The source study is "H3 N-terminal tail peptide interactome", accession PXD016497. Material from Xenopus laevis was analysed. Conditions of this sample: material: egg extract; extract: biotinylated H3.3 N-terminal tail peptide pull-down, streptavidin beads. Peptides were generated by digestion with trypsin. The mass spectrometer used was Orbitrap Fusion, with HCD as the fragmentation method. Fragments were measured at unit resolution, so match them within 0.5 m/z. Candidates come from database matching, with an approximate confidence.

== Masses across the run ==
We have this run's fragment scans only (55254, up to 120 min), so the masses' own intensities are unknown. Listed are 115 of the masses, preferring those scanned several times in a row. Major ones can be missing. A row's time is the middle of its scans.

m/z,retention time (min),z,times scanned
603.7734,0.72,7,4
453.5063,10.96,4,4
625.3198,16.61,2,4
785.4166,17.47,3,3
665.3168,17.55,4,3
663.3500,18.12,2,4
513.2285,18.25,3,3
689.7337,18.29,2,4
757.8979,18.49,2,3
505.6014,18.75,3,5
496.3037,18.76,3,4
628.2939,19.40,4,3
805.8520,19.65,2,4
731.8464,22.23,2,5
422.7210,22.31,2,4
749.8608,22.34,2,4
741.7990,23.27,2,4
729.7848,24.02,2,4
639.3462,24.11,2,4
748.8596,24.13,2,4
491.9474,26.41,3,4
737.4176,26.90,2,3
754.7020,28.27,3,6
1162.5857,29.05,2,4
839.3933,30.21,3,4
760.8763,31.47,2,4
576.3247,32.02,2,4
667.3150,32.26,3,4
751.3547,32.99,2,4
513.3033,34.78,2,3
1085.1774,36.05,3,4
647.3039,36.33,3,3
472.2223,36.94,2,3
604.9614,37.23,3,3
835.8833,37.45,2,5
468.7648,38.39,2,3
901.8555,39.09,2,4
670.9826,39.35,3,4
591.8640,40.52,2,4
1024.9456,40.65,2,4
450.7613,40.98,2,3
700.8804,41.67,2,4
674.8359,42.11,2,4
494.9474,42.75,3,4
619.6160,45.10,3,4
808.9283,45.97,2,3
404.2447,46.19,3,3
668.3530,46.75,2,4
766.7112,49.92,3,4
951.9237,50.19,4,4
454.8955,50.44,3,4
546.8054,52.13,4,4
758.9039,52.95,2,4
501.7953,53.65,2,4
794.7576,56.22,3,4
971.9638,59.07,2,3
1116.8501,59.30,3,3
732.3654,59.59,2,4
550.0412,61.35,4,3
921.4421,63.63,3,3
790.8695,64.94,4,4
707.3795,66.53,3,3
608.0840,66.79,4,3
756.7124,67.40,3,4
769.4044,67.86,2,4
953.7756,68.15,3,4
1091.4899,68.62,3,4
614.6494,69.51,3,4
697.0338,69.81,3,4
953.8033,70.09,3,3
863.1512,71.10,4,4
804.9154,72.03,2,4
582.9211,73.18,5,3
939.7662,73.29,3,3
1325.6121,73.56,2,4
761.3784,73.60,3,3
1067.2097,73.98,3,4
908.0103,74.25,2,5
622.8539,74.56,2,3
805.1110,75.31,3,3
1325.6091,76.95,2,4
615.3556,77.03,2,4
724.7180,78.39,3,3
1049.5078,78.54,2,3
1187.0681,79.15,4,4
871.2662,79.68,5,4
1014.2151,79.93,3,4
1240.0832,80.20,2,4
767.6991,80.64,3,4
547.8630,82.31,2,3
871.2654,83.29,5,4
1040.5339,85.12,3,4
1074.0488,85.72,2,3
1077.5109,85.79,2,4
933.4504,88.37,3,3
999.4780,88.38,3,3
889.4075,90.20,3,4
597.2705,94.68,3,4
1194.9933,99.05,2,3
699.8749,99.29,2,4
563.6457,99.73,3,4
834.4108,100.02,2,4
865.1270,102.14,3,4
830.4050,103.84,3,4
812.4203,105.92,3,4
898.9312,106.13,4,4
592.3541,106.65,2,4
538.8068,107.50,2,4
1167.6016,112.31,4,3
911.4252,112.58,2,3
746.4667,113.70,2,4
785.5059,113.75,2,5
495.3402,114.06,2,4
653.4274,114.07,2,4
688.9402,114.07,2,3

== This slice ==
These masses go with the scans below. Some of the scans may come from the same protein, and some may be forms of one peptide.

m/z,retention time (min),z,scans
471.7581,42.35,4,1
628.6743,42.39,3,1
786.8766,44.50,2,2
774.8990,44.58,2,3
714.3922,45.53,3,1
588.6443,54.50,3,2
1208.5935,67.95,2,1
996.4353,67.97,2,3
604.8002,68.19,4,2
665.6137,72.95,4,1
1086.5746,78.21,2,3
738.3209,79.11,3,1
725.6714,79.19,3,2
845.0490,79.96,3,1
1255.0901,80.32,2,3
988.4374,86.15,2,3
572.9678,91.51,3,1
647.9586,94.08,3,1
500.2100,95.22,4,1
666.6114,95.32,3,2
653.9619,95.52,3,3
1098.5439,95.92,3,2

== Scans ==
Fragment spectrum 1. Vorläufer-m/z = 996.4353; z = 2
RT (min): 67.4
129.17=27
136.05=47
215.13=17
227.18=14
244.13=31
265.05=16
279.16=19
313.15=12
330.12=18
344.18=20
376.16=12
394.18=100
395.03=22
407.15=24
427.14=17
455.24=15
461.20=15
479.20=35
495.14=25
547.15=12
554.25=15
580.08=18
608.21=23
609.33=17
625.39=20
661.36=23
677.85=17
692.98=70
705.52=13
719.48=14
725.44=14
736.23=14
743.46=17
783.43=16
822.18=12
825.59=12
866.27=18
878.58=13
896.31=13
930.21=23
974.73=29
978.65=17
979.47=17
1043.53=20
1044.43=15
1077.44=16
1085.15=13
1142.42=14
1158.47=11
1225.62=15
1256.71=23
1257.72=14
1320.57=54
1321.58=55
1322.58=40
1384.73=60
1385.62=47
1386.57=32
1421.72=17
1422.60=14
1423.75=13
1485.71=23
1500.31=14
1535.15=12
Top hit: YDDITPEDIM[Oxidation]SAAM[Oxidation]YPK
Match confidence: confident
Fragment matches:
129.17 y1-H2O
227.18 y2-NH3
244.13 y2
279.16 b2
376.16 b3-H2O
394.18 b3
395.03 b3 M+1
407.15 y3
479.20 a4
554.25 y4
608.21 b5
625.39 y5
692.98 y12²⁺
705.52 b6
743.46 y13²⁺
783.43 y7
930.21 y8
1043.53 y9
1158.47 y10
1384.73 y12
1385.62 y12 M+1
1485.71 y13

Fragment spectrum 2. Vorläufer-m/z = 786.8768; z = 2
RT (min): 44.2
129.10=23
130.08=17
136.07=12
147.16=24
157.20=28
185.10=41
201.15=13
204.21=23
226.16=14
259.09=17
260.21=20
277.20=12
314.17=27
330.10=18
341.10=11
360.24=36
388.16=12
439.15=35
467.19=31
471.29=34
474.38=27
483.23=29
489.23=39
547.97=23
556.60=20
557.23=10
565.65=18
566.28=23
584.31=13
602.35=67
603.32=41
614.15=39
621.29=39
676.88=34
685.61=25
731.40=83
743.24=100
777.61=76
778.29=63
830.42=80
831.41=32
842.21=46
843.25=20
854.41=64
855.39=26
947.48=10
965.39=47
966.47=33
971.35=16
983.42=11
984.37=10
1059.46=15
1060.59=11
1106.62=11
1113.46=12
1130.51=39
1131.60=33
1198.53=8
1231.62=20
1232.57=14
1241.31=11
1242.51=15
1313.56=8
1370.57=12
Top hit: IAEEFEVELERGK and an aluminium ion in place of three protons (+23.958 Da), position not fixed by the fragments
Match confidence: fairly confident
Fragment matches:
129.10 y1-H2O
147.16 y1
157.20 a2
185.10 b2
204.21 y2
314.17 b3
360.24 y3
439.15 a4
467.19 b4
489.23 y4
584.31 y5-H2O
602.35 y5
614.15 b5
731.40 y6
743.24 b6
777.61 precursor-H2O²⁺
830.42 y7
831.41 y7 M+1
842.21 b7
843.25 b7 M+1
971.35 b8
1106.62 y9
1242.51 y10-NH3
1370.57 y11-H2O

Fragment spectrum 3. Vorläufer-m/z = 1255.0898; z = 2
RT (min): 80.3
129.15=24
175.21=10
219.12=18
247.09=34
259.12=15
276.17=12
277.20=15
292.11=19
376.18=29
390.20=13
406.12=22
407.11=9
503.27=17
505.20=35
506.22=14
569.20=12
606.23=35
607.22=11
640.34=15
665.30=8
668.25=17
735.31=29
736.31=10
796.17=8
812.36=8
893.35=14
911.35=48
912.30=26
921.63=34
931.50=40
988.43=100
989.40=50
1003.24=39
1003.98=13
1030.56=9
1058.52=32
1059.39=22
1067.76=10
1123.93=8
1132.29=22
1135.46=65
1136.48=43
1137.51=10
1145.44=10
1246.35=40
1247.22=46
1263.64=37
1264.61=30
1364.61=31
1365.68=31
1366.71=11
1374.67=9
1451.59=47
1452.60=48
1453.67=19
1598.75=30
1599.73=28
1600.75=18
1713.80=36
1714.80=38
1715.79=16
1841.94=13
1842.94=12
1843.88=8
Top hit: VFEEYKDFSTQFGPVECLNTR
Match confidence: confident
Fragment matches:
175.21 y1
219.12 a2
247.09 b2
259.12 y2-NH3
276.17 y2
376.18 b3
390.20 y3
503.27 y4
505.20 b4
506.22 b4 M+1
606.23 y5
607.22 y5 M+1
640.34 a5
668.25 b5
735.31 y6
736.31 y6 M+1
893.35 b7-H2O
911.35 b7
912.30 b7 M+1
921.63 y16²⁺
931.50 y8
988.43 y9
989.40 y9 M+1
1003.24 y17²⁺
1003.98 b17²⁺
1030.56 a8
1058.52 b8
1059.39 b8 M+1
1067.76 y18²⁺
1132.29 y19²⁺
1135.46 y10
1136.48 y10 M+1
1145.44 b9
1246.35 precursor-H2O²⁺
1263.64 y11
1264.61 y11 M+1
1364.61 y12
1365.68 y12 M+1
1374.67 b11
1451.59 y13
1452.60 y13 M+1
1598.75 y14
1599.73 y14 M+1
1713.80 y15
1714.80 y15 M+1
1841.94 y16
1842.94 y16 M+1

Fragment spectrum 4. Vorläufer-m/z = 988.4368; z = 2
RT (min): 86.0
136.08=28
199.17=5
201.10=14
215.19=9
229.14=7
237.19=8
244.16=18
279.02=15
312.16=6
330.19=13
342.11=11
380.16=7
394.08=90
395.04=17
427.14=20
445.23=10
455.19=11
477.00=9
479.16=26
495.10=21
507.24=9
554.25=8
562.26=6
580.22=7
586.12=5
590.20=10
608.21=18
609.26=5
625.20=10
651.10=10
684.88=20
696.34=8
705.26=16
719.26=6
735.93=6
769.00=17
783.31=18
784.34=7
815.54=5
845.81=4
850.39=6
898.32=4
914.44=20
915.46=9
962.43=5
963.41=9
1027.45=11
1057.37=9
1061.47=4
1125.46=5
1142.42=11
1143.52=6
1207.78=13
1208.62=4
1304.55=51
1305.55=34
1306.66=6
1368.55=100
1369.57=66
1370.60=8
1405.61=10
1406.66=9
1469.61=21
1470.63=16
Against scan 1, the neutral mass is about 16.00 Da lighter. Shared peaks include scan 1's b2, b3, b5, b6, y2, y4, y5 and y7. Moved by the same mass, divided by the ion's charge: scan 1's y8 to 914.44, y9 to 1027.45, y10 to 1142.42, y12 to 1368.55, y12²⁺ to 684.88.
Top hit: YDDITPEDIMSAAM[Oxidation]YPK
Match confidence: confident
Fragment matches:
244.16 y2
279.02 b2
394.08 b3
395.04 b3 M+1
479.16 a4
507.24 b4
554.25 y4
580.22 a5
590.20 b5-H2O
608.21 b5
609.26 b5 M+1
625.20 y5
684.88 y12²⁺
696.34 y6
705.26 b6
783.31 y7
784.34 y7 M+1
914.44 y8
915.46 y8 M+1
1027.45 y9
1125.46 y10-NH3
1142.42 y10
1143.52 y10 M+1
1368.55 y12
1369.57 y12 M+1
1469.61 y13
1470.63 y13 M+1

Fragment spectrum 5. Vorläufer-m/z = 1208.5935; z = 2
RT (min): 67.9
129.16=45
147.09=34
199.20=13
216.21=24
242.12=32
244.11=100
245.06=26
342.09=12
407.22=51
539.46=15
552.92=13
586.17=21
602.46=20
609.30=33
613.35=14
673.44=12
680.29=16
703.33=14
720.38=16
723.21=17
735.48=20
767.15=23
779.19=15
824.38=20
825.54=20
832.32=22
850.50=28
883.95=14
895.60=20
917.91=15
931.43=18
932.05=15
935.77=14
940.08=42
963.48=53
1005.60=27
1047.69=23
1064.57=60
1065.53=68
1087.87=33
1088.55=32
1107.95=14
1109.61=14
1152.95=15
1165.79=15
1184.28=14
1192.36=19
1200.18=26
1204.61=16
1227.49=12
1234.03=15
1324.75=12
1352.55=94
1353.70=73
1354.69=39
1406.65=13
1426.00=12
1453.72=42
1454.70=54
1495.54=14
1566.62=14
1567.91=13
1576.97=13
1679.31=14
Top hit: LKSKYDDITPEDIMSAAMYPK
Match confidence: confident
Fragment matches:
129.16 y1-H2O
147.09 y1
242.12 b2
244.11 y2
407.22 y3
602.46 b5-H2O
609.30 y5
680.29 y6
703.33 b12²⁺
735.48 b6
832.32 b7-H2O or y15-H2O²⁺
850.50 b7
940.08 b17²⁺
963.48 b8
1005.60 b18²⁺
1064.57 b9
1087.87 y19²⁺
1352.55 y12
1353.70 y12 M+1
1453.72 y13
1566.62 y14

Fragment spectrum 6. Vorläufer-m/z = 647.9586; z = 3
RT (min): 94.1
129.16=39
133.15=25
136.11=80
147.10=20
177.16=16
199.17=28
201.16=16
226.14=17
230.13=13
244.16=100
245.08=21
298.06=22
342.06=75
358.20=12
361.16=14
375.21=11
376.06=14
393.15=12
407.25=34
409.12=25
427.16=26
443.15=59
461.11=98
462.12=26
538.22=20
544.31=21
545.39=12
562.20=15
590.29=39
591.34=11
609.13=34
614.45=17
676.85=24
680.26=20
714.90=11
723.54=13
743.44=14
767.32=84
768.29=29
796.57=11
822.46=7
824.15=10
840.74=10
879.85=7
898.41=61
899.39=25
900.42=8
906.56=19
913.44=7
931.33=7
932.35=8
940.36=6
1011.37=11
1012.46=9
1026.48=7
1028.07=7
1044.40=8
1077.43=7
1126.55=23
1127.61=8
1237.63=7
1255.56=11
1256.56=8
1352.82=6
Top hit: YD[Dehydrated]DITPEDIMSAAMYPK
Match confidence: tentative
Competing matches: YDD[Dehydrated]ITPEDIMSAAMYPK (tentative)
Fragment matches for the leading candidate:
129.16 y1-H2O
136.11 immonium Y
147.10 y1
226.14 y2-H2O
244.16 y2
376.06 b3
407.25 y3
538.22 y4
562.20 a5
590.29 b5
591.34 b5 M+1
609.13 y5
676.85 y12²⁺
680.26 y6
767.32 y7
898.41 y8 or b16²⁺
913.44 b8-H2O
931.33 b8
1011.37 y9
1012.46 y9 M+1
1026.48 b9-H2O
1044.40 b9
1126.55 y10
1127.61 y10 M+1
1237.63 y11-H2O
1255.56 y11
1256.56 y11 M+1

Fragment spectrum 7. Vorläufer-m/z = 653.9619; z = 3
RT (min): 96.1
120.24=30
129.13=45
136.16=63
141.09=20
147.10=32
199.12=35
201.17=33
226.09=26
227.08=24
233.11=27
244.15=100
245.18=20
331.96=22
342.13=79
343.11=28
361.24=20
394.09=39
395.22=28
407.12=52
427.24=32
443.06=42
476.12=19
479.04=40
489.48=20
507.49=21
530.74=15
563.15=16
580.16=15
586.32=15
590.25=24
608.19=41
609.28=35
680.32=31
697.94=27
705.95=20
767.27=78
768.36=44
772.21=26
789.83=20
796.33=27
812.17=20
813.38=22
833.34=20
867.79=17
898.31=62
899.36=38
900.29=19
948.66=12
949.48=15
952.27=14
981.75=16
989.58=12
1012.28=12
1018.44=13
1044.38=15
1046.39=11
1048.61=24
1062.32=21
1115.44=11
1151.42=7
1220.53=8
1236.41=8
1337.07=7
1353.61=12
Against scan 4, this peptide measures about 16.00 Da lighter. The peaks in common include that scan's b3, b5 and y2. Moved by the same mass: that scan's y5 to 609.28, y6 to 680.32, y7 to 767.27.
Top hit: YDDITPEDIMSAAMYPK
Match confidence: confident
Fragment matches:
129.13 y1-H2O
136.16 immonium Y
147.10 y1
226.09 y2-H2O
244.15 y2
394.09 b3
407.12 y3
590.25 b5-H2O
608.19 b5
609.28 y5
680.32 y6
767.27 y7
768.36 y7 M+1
898.31 y8 or b16-H2O²⁺
949.48 b8
1044.38 b9-H2O
1062.32 b9

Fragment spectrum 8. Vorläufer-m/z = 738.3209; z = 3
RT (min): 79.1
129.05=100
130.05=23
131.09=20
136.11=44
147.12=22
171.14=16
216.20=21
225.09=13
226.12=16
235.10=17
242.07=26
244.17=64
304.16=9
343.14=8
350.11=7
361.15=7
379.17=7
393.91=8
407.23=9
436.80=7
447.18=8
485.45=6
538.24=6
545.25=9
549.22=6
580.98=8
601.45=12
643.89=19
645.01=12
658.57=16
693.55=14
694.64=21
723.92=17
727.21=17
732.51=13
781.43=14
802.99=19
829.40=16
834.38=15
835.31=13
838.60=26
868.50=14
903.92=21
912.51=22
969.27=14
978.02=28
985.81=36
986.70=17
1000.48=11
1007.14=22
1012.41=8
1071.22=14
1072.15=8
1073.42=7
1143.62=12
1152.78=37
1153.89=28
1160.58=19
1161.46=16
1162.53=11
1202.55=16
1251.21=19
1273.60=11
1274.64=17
Compared with scan 5, this peptide measures about 203.23 Da lighter. Recurring here: that scan's y1, y2 and y3. Shifted by that mass, divided by the ion's charge: scan 5's b17²⁺ to 838.60 (b15²⁺ here), b18²⁺ to 903.92 (b16²⁺ here).
Top hit: SKYDDITPEDIMSAAMYPK with a calcium ion in place of two protons (+37.947 Da) (unlocalised)
Match confidence: fairly confident
Fragment matches:
129.05 y1-H2O
136.11 immonium Y
147.12 y1
216.20 b2
226.12 y2-H2O
244.17 y2
361.15 b3-H2O
379.17 b3
407.23 y3
538.24 y4
658.57 b11²⁺
723.92 b12²⁺
732.51 precursor-H2O³⁺
802.99 b14²⁺ or y14²⁺
829.40 b15-H2O²⁺
838.60 b15²⁺
903.92 b16²⁺
985.81 b17²⁺
1202.55 b10

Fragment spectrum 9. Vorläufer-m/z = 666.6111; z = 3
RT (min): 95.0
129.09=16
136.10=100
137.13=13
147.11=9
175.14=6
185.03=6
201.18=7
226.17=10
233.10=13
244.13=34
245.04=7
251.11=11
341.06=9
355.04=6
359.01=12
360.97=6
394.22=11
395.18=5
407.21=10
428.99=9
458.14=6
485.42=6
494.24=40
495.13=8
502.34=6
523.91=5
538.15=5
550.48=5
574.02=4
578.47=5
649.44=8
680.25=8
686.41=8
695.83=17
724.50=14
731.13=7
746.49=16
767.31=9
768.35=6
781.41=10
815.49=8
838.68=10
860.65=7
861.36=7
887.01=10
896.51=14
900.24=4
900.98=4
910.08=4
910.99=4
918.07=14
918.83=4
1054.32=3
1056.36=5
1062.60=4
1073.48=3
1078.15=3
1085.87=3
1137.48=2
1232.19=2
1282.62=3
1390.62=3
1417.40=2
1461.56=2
Compared with scan 7, the neutral mass is about 37.95 Da heavier. The peaks in common include that scan's b3, y1, y2, y3, y6 and y7.
Top hit: YDDITPEDIMSAAMYPK with a calcium ion in place of two protons (+37.947 Da) (unlocalised)
Match confidence: fairly confident
Fragment matches:
129.09 y1-H2O
136.10 immonium Y
147.11 y1
226.17 y2-H2O
244.13 y2
251.11 a2
341.06 y6²⁺
394.22 b3
407.21 y3
494.24 b8²⁺
538.15 y4
680.25 y6
686.41 b12-H2O²⁺
695.83 y12²⁺
746.49 y13²⁺
767.31 y7
860.65 y15²⁺
918.07 y16²⁺
1390.62 y12

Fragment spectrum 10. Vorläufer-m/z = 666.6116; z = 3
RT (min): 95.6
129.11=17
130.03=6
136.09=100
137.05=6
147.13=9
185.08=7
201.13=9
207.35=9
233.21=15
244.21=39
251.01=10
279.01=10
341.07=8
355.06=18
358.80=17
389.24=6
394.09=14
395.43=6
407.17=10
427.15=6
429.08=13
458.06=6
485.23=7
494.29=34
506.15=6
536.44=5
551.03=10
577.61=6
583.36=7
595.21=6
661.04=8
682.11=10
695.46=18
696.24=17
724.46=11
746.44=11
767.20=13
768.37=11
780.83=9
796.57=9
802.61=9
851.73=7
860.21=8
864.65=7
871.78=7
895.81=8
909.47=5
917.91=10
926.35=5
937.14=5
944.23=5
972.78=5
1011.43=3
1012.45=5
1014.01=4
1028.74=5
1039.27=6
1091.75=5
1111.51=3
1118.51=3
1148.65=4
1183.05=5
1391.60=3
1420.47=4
The same precursor as scan 9. Recurring here: scan 9's b8²⁺, y1, y2, y3, y7, y13²⁺, y15²⁺ and y16²⁺.
Top hit: YDDITPEDIMSAAMYPK, carrying a calcium ion in place of two protons (+37.947 Da) at an undetermined site
Match confidence: fairly confident
Fragment matches:
129.11 y1-H2O
136.09 immonium Y
147.13 y1
244.21 y2
251.01 a2
279.01 b2
389.24 y3-H2O
394.09 b3
407.17 y3
485.23 b8-H2O²⁺
494.29 b8²⁺
506.15 y9²⁺
551.03 b9²⁺
695.46 b12²⁺
746.44 y13²⁺
767.20 y7
796.57 b14²⁺
802.61 y14²⁺
860.21 y15²⁺
917.91 y16²⁺
926.35 b16²⁺
1011.43 y9

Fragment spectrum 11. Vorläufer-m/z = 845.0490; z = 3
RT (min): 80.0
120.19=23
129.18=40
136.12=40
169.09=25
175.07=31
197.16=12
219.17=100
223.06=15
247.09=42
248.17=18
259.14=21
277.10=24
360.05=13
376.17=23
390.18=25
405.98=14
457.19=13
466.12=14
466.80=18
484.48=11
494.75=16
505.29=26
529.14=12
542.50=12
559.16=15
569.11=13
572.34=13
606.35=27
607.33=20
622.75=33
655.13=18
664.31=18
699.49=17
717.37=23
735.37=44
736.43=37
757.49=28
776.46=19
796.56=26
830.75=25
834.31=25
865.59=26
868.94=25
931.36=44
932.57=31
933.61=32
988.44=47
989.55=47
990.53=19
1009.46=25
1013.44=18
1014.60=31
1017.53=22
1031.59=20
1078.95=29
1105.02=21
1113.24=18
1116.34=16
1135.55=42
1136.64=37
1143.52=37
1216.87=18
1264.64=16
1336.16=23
Compared with scan 3, the neutral mass is about 23.96 Da heavier. Shared peaks include scan 3's b4, y1, y3, y5, y6, y8, y9 and y10. Moved by the same mass, divided by the ion's charge: scan 3's y16²⁺ to 933.61.
Top hit: VFEEYKDFSTQFGPVECLNTR, carrying an aluminium ion in place of three protons (+23.958 Da) at an undetermined site
Match confidence: fairly confident
Fragment matches:
120.19 immonium F
136.12 immonium Y
175.07 y1
219.17 a2
247.09 b2
259.14 y2-NH3
376.17 b3
390.18 y3
494.75 y9²⁺
505.29 b4
606.35 y5
622.75 y16³⁺
717.37 y6-H2O or y13-H2O²⁺
735.37 y6
834.31 y7
931.36 y8
933.61 y16²⁺
988.44 y9
1135.55 y10
1136.64 y10 M+1

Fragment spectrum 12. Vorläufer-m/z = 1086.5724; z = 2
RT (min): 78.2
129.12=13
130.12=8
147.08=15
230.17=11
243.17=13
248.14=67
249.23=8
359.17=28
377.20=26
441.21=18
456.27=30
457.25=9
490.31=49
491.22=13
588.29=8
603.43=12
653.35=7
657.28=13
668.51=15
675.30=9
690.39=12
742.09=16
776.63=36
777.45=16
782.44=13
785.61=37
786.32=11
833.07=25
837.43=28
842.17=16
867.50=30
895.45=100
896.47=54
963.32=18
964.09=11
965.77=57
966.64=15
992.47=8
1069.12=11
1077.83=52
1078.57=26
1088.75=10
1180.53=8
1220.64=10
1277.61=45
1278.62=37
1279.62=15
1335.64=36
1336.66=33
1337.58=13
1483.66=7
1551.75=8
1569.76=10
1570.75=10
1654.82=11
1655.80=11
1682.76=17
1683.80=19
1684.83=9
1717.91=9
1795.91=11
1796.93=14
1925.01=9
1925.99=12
Top hit: IEGRPGATLPPMDFSILETK
Match confidence: confident
Fragment matches:
129.12 y1-H2O
147.08 y1
230.17 y2-H2O
243.17 b2
248.14 y2
359.17 y3-H2O
377.20 y3
456.27 b4
457.25 b4 M+1
490.31 y4
491.22 y4 M+1
603.43 y5
653.35 a7
668.51 b13²⁺
690.39 y6
742.09 b14²⁺
782.44 b8
785.61 b15²⁺
837.43 y7
842.17 b16²⁺
867.50 a9
895.45 b9
896.47 b9 M+1
965.77 y18²⁺
992.47 b10
1077.83 precursor-H2O²⁺
1180.53 y10
1220.64 b12
1277.61 y11
1278.62 y11 M+1
1335.64 b13
1336.66 b13 M+1
1551.75 b15-H2O
1569.76 b15
1570.75 b15 M+1
1654.82 a16
1682.76 b16
1683.80 b16 M+1
1795.91 b17
1796.93 b17 M+1
1925.01 b18
1925.99 b18 M+1

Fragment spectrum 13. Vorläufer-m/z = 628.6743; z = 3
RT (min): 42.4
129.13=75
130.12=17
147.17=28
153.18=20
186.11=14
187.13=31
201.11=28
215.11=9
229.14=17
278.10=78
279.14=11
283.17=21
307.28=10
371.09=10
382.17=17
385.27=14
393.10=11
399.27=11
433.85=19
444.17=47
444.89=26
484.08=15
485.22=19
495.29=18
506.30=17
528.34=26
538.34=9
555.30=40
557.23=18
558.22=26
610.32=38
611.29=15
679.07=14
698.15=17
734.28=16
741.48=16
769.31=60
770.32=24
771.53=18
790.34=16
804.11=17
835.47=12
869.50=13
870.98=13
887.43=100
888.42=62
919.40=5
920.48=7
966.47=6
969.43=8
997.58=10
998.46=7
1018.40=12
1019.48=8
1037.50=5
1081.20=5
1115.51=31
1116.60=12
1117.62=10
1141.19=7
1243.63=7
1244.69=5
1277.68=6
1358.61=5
Top hit: DVKGQIGAPMPGKVIDMK
Match confidence: confident
Fragment matches:
129.13 y1-H2O
147.17 y1
187.13 a2
215.11 b2
278.10 y2
382.17 b4-H2O
385.27 b8²⁺
393.10 y3
433.85 b9²⁺
444.17 y8²⁺
506.30 y4
528.34 b5
557.23 y16³⁺
558.22 y10²⁺
679.07 y13²⁺
769.31 b8
770.32 b8 M+1
790.34 y7
804.11 b16²⁺
835.47 y16²⁺
869.50 b17²⁺
887.43 y8
888.42 y8 M+1
969.43 a10
997.58 b10
998.46 b10 M+1
1018.40 y9
1019.48 y9 M+1
1115.51 y10
1116.60 y10 M+1
1243.63 y12
1244.69 y12 M+1

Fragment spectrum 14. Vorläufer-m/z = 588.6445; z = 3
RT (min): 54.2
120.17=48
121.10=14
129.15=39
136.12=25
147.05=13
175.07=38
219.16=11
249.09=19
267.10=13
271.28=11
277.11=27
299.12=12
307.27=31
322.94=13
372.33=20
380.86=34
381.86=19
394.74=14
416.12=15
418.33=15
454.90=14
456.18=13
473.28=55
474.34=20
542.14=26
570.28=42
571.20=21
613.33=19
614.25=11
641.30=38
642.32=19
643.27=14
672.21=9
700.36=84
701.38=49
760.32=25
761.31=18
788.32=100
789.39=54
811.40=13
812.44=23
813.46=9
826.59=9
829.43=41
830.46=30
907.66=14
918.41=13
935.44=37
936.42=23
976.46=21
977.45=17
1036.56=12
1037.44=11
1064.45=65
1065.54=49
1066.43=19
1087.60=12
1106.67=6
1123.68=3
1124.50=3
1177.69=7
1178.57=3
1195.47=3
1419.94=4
Top hit: AGQREVFFELNGQLR
Match confidence: confident
Fragment matches:
120.17 immonium F
129.15 b2 or b3²⁺
175.07 y1
394.74 b7²⁺
416.12 y3
456.18 y4-NH3
473.28 y4
474.34 y4 M+1
542.14 b5
570.28 y5-NH3
571.20 y5-NH3 M+1
613.33 a6
641.30 b6
642.32 b6 M+1
700.36 y6
701.38 y6 M+1
788.32 b7
789.39 b7 M+1
811.40 y7-H2O
829.43 y7
918.41 b8-NH3
935.44 b8
936.42 b8 M+1
976.46 y8
1064.45 b9
1065.54 b9 M+1
1106.67 y9-NH3
1123.68 y9
1177.69 b10
1178.57 b10 M+1

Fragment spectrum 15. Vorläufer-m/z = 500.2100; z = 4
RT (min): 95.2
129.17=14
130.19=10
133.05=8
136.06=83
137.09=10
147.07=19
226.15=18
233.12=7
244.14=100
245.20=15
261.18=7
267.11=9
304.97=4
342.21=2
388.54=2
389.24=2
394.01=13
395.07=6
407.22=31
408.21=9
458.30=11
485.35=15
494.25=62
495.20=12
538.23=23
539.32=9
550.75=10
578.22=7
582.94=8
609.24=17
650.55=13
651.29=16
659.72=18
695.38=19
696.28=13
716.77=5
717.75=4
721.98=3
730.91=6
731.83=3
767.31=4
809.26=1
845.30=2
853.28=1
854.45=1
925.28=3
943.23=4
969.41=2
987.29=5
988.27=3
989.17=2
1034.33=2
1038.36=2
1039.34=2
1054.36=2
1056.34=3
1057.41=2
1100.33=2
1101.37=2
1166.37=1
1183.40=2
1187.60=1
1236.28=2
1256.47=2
The same neutral mass as scan 9, at another charge and at about the same time. A modification may sit on another residue here, which would move the fragments between the two sites. Shared peaks include that scan's b3, b8²⁺, y1, y2, y3, y4 and y7.
Top hit: YDDITPEDIMSAAMYPK with a calcium ion in place of two protons (+37.947 Da); the site is not settled
Match confidence: fairly confident
Fragment matches:
136.06 immonium Y
147.07 y1
226.15 y2-H2O
244.14 y2
389.24 y3-H2O
394.01 b3
407.22 y3
408.21 y3 M+1
485.35 b8-H2O²⁺
494.25 b8²⁺
538.23 y4
539.32 y4 M+1
550.75 b9²⁺
582.94 y10²⁺
609.24 y5
659.72 b11²⁺
695.38 b12²⁺
721.98 b13-H2O²⁺
730.91 b13²⁺
767.31 y7
987.29 b8
988.27 b8 M+1
1100.33 b9

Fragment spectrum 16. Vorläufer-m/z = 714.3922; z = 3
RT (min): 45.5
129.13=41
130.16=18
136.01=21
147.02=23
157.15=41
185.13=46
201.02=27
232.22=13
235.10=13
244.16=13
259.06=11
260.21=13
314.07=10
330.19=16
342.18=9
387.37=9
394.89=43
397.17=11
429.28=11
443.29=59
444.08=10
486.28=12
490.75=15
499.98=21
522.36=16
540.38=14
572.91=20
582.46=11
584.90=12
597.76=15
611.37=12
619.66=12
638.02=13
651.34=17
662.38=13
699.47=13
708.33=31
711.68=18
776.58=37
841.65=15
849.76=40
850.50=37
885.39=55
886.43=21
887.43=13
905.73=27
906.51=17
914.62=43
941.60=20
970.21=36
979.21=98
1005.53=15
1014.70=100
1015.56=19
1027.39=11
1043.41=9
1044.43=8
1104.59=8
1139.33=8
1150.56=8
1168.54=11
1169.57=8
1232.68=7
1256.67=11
Relative to scan 2, this peptide measures about 568.42 Da heavier. The peaks in common include scan 2's b2, b3 and y1.
Top hit: IAEEFEVELERGKTLHIK
Match confidence: confident
Fragment matches:
129.13 y1-H2O
147.02 y1
157.15 a2
185.13 b2
260.21 y2
314.07 b3
397.17 y3
443.29 b4
582.46 b15³⁺
597.76 y10²⁺
611.37 y5
662.38 y11²⁺
708.33 precursor-H2O³⁺
776.58 y13²⁺
849.76 y14²⁺
905.73 y15-H2O²⁺
914.62 y15²⁺
941.60 b16²⁺
970.21 y16-H2O²⁺
979.21 y16²⁺
1014.70 y17²⁺

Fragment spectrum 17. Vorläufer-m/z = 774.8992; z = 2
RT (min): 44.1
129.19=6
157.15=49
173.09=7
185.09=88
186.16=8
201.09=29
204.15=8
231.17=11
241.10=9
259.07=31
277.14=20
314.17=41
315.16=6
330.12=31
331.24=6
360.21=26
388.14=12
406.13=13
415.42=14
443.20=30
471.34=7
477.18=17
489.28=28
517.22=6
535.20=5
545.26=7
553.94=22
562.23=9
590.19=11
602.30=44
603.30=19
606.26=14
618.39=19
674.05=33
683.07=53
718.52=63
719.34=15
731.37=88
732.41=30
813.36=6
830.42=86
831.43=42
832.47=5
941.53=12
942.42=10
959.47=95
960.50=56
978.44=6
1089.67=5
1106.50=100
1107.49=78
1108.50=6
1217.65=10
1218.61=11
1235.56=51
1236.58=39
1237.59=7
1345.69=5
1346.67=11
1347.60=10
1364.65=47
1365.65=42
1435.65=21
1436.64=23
Relative to scan 2, this peptide measures about 23.96 Da lighter. Recurring here: that scan's b3, y2, y3, y4, y5, y6, y7 and y9. Moved by the same mass: that scan's b4 to 443.20, b5 to 590.19, b6 to 719.34.
Top hit: IAEEFEVELERGK
Match confidence: confident
Fragment matches:
129.19 y1-H2O
157.15 a2
185.09 b2
204.15 y2
314.17 b3
360.21 y3
443.20 b4
489.28 y4
553.94 y9²⁺
562.23 a5
590.19 b5
602.30 y5
603.30 y5 M+1
618.39 y10²⁺
683.07 y11²⁺
718.52 y12²⁺
719.34 b6
731.37 y6
732.41 y6 M+1
813.36 y7-NH3
830.42 y7
831.43 y7 M+1
941.53 y8-H2O
959.47 y8
960.50 y8 M+1
1106.50 y9
1107.49 y9 M+1
1217.65 y10-H2O
1218.61 y10-NH3
1235.56 y10
1236.58 y10 M+1
1345.69 b11
1346.67 y11-H2O
1364.65 y11
1365.65 y11 M+1
1435.65 y12
1436.64 y12 M+1

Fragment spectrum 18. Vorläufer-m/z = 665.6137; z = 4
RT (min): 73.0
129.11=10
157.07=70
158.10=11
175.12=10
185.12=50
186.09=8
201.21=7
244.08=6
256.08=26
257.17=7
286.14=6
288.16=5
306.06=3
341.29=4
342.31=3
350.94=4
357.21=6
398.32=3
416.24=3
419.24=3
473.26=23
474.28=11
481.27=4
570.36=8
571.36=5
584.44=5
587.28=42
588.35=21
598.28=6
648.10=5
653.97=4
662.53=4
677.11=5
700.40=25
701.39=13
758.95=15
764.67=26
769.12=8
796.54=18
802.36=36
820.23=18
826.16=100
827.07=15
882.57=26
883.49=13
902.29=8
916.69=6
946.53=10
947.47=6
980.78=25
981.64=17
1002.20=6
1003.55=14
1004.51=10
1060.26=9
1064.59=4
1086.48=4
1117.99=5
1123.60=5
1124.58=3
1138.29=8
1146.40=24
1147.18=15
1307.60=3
Compared with scan 14, this peptide measures about 895.51 Da heavier. Shared peaks include that scan's y1, y3, y4, y6 and y9.
Top hit: ALALGDLNKAGQREVFFELNGQLR
Match confidence: confident
Fragment matches:
157.07 a2 or y1-H2O
175.12 y1
185.12 b2
256.08 b3
288.16 y2
350.94 y6²⁺
416.24 y3
473.26 y4
570.36 y5-NH3
587.28 y5
588.35 y5 M+1
700.40 y6
701.39 y6 M+1
764.67 y20³⁺
769.12 b15²⁺
802.36 y21³⁺
826.16 y22³⁺
882.57 y15²⁺
946.53 y16²⁺
980.78 b18²⁺
1003.55 y17²⁺
1060.26 y18²⁺
1123.60 y9
1124.58 y9 M+1
1146.40 y20²⁺

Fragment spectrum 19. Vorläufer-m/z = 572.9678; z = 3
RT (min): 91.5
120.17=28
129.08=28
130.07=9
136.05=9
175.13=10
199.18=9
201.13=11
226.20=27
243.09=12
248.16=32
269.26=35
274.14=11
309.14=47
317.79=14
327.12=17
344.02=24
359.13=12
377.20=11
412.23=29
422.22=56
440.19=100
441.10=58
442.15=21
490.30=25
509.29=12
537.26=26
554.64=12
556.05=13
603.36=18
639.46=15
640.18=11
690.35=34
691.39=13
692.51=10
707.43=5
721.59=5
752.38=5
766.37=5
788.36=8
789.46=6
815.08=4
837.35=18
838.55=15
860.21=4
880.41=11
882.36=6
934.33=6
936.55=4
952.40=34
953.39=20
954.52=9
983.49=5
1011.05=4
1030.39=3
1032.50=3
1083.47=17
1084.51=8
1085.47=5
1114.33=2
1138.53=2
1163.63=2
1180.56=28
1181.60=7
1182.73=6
Against scan 12, this peptide measures about 455.25 Da lighter. Recurring here: that scan's y2, y3, y4, y5, y6, y7 and y10. Moved by the same mass: that scan's b8 to 327.12 (b4 here), b9 to 440.19 (b5 here), b10 to 537.26 (b6 here), b13 to 880.41 (b9 here).
Top hit: PGATLPPMDFSILETK
Match confidence: confident
Fragment matches:
120.17 immonium F
129.08 y1-H2O
226.20 b3
248.16 y2
269.26 b6²⁺
309.14 b4-H2O
317.79 b7²⁺
327.12 b4
359.13 y3-H2O
377.20 y3
412.23 a5
422.22 b5-H2O
440.19 b5
490.30 y4
509.29 a6
537.26 b6
603.36 y5
639.46 y11²⁺
690.35 y6
691.39 y6 M+1
837.35 y7
880.41 b9
952.40 y8
953.39 y8 M+1
1083.47 y9
1084.51 y9 M+1
1180.56 y10
1181.60 y10 M+1

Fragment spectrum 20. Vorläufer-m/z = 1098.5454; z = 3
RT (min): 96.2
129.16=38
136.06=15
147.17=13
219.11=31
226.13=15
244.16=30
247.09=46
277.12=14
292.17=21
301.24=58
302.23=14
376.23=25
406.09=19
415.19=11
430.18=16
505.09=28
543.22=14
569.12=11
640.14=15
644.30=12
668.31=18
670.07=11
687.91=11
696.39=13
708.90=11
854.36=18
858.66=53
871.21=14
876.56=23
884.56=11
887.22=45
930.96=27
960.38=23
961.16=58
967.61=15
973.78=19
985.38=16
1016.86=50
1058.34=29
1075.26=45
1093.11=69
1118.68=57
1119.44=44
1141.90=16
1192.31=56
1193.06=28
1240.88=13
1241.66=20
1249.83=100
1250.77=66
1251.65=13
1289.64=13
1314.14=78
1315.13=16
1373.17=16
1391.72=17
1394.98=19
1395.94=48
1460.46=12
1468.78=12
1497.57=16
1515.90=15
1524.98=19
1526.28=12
Relative to scan 3, the neutral mass is about 784.45 Da heavier. Shared peaks include scan 3's b2, b3, b4, b5 and b8. Moved by the same mass, divided by the ion's charge: scan 3's y16²⁺ to 1314.14 (y23²⁺ here), y17²⁺ to 1394.98 (y24²⁺ here).
Top hit: VFEEYKDFSTQFGPVECLNTRLFLEGPK
Match confidence: confident
Fragment matches:
129.16 y1-H2O
136.06 immonium Y
147.17 y1
219.11 a2
226.13 y2-H2O
244.16 y2
247.09 b2
301.24 y3
376.23 b3
430.18 y4
505.09 b4
543.22 y5
644.30 y11²⁺
668.31 b5
687.91 b11²⁺
858.66 y15²⁺
887.22 y16²⁺
960.38 y17²⁺
973.78 y25³⁺
1016.86 y26³⁺
1058.34 b8
1075.26 y19²⁺
1118.68 y20²⁺
1192.31 y21²⁺
1249.83 y22²⁺
1314.14 y23²⁺
1394.98 y24²⁺
1497.57 b25²⁺

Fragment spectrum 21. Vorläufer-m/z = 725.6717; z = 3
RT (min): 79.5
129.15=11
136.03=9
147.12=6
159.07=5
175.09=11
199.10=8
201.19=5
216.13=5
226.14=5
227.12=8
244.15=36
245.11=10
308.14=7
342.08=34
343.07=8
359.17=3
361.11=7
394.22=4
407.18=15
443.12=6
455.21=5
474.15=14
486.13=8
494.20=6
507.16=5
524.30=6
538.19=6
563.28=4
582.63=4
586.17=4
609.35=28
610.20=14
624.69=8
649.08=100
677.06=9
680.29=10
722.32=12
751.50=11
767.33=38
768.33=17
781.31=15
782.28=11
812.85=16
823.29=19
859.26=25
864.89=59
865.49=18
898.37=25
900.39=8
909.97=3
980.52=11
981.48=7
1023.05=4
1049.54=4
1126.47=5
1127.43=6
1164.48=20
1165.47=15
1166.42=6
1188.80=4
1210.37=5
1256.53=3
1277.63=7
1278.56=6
Against scan 8, the neutral mass is about 37.95 Da lighter. Shared peaks include scan 8's b2, y1, y2, y3 and y4. Moved by the same mass: scan 8's b10 to 1164.48.
Top hit: SKYDDITPEDIMSAAMYPK
Match confidence: confident
Fragment matches:
129.15 y1-H2O
136.03 immonium Y
147.12 y1
199.10 b2-NH3
216.13 b2
226.14 y2-H2O
227.12 y2-NH3
244.15 y2
407.18 y3
494.20 b4
538.19 y4
582.63 b10²⁺
609.35 y5
610.20 y5 M+1
677.06 y12²⁺
680.29 y6
722.32 b6
767.33 y7
768.33 y7 M+1
823.29 b7
898.37 y8
980.52 y17²⁺
1049.54 b9
1126.47 y10
1164.48 b10
1165.47 b10 M+1
1277.63 b11
1278.56 b11 M+1

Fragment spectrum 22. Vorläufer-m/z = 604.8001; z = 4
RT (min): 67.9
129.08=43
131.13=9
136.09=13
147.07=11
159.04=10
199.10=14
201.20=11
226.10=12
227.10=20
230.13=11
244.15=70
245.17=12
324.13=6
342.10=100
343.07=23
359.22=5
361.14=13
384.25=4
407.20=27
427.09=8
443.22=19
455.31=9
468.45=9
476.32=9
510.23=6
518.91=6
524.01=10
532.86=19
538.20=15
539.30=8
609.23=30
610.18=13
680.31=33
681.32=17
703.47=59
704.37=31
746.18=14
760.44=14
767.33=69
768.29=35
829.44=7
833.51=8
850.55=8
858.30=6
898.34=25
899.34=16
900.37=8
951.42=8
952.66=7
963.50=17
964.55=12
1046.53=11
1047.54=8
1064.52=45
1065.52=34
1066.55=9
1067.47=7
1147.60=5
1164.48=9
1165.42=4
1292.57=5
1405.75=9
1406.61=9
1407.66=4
Same neutral mass as scan 5, in a different charge state and at about the same time. Shared peaks include scan 5's b8, b9, b12²⁺, y1, y2, y3, y5 and y6.
Top hit: LKSKYDDITPEDIMSAAMYPK
Match confidence: confident
Fragment matches:
129.08 y1-H2O
136.09 immonium Y
147.07 y1
226.10 y2-H2O
227.10 y2-NH3
244.15 y2
384.25 y7²⁺
407.20 y3
532.86 b9²⁺
538.20 y4
609.23 y5
610.18 y5 M+1
680.31 y6
681.32 y6 M+1
703.47 b12²⁺
767.33 y7
768.29 y7 M+1
850.55 b7
898.34 y8
899.34 y8 M+1
963.50 b8
964.55 b8 M+1
1046.53 b9-H2O
1064.52 b9
1065.52 b9 M+1
1405.75 b12
1406.61 b12 M+1

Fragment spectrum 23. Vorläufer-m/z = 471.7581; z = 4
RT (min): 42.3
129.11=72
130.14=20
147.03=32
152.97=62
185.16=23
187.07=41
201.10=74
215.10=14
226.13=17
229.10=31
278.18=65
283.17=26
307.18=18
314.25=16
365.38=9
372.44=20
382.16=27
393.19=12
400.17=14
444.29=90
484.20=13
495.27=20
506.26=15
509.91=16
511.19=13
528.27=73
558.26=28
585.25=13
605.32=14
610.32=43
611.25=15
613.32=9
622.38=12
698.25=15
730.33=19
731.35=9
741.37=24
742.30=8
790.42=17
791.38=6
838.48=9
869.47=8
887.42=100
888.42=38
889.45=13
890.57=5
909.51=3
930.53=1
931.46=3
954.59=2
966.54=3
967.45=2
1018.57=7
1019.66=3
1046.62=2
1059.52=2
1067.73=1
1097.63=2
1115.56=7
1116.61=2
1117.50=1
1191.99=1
Same neutral mass as scan 13, at another charge and at about the same time. Recurring here: that scan's y3, y4, y7, y8, y8²⁺, y9, y10 and y10²⁺.
Top hit: DVKGQIGAPMPGKVIDMK
Match confidence: confident
Fragment matches:
129.11 y1-H2O
147.03 y1
187.07 a2
201.10 b4²⁺
215.10 b2
278.18 y2
382.16 b4-H2O
393.19 y3
400.17 b4
444.29 y8²⁺
506.26 y4
509.91 y9²⁺
511.19 b5-NH3
528.27 b5
558.26 y10²⁺
605.32 y5
613.32 a6 or y12-H2O²⁺
622.38 y12²⁺
698.25 b7
741.37 a8
790.42 y7
791.38 y7 M+1
869.47 b17²⁺ or y8-H2O
887.42 y8
888.42 y8 M+1
1018.57 y9
1019.66 y9 M+1
1115.56 y10
1116.61 y10 M+1

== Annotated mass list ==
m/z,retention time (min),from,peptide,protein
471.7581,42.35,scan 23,DVKGQIGAPMPGKVIDMK,Pyruvate carboxylase (A0A1L8GCZ4)
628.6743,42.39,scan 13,DVKGQIGAPMPGKVIDMK,Pyruvate carboxylase (A0A1L8GCZ4)
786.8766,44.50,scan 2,IAEEFEVELERGK + an aluminium ion in place of three protons (+23.958 Da) (site open),Pyruvate carboxylase (A0A1L8GCZ4)
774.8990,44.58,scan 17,IAEEFEVELERGK,Pyruvate carboxylase (A0A1L8GCZ4)
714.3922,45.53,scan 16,IAEEFEVELERGKTLHIK,Pyruvate carboxylase (A0A1L8GCZ4)
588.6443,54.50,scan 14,AGQREVFFELNGQLR,Pyruvate carboxylase (A0A1L8GCZ4)
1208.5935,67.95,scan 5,LKSKYDDITPEDIMSAAMYPK,Pyruvate carboxylase (A0A1L8GCZ4)
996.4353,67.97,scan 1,YDDITPEDIM[Oxidation]SAAM[Oxidation]YPK,Pyruvate carboxylase (A0A1L8GCZ4)
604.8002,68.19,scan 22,LKSKYDDITPEDIMSAAMYPK,Pyruvate carboxylase (A0A1L8GCZ4)
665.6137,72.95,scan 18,ALALGDLNKAGQREVFFELNGQLR,Pyruvate carboxylase (A0A1L8GCZ4)
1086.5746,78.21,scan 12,IEGRPGATLPPMDFSILETK,Pyruvate carboxylase (A0A1L8GCZ4)
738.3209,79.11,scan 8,"SKYDDITPEDIMSAAMYPK and a calcium ion in place of two protons (+37.947 Da), position not fixed by the fragments",Pyruvate carboxylase (A0A1L8GCZ4)
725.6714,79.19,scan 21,SKYDDITPEDIMSAAMYPK,Pyruvate carboxylase (A0A1L8GCZ4)
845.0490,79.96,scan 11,"VFEEYKDFSTQFGPVECLNTR and an aluminium ion in place of three protons (+23.958 Da), position not fixed by the fragments",Pyruvate carboxylase (A0A1L8GCZ4)
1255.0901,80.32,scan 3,VFEEYKDFSTQFGPVECLNTR,Pyruvate carboxylase (A0A1L8GCZ4)
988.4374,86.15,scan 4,YDDITPEDIMSAAM[Oxidation]YPK,Pyruvate carboxylase (A0A1L8GCZ4)
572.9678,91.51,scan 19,PGATLPPMDFSILETK,Pyruvate carboxylase (A0A1L8GCZ4)
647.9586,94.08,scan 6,YD[Dehydrated]DITPEDIMSAAMYPK (site uncertain),Pyruvate carboxylase (A0A1L8GCZ4)
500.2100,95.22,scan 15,YDDITPEDIMSAAMYPK with a calcium ion in place of two protons (+37.947 Da); the site is not settled,Pyruvate carboxylase (A0A1L8GCZ4)
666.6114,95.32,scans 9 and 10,"YDDITPEDIMSAAMYPK, carrying a calcium ion in place of two protons (+37.947 Da) at an undetermined site",Pyruvate carboxylase (A0A1L8GCZ4)
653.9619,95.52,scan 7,YDDITPEDIMSAAMYPK,Pyruvate carboxylase (A0A1L8GCZ4)
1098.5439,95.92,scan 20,VFEEYKDFSTQFGPVECLNTRLFLEGPK,Pyruvate carboxylase (A0A1L8GCZ4)

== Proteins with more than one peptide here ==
- Scans 1, 2, 3, 4, 5, 6, 7, 8, 9, 10, 11, 12, 13, 14, 15, 16, 17, 18, 19, 20, 21, 22 and 23: 12 peptides of Pyruvate carboxylase (LOC108715122, A0A1L8GCZ4). These scans cover residues 974-1084 and 1106-1123 of its 1177 residues.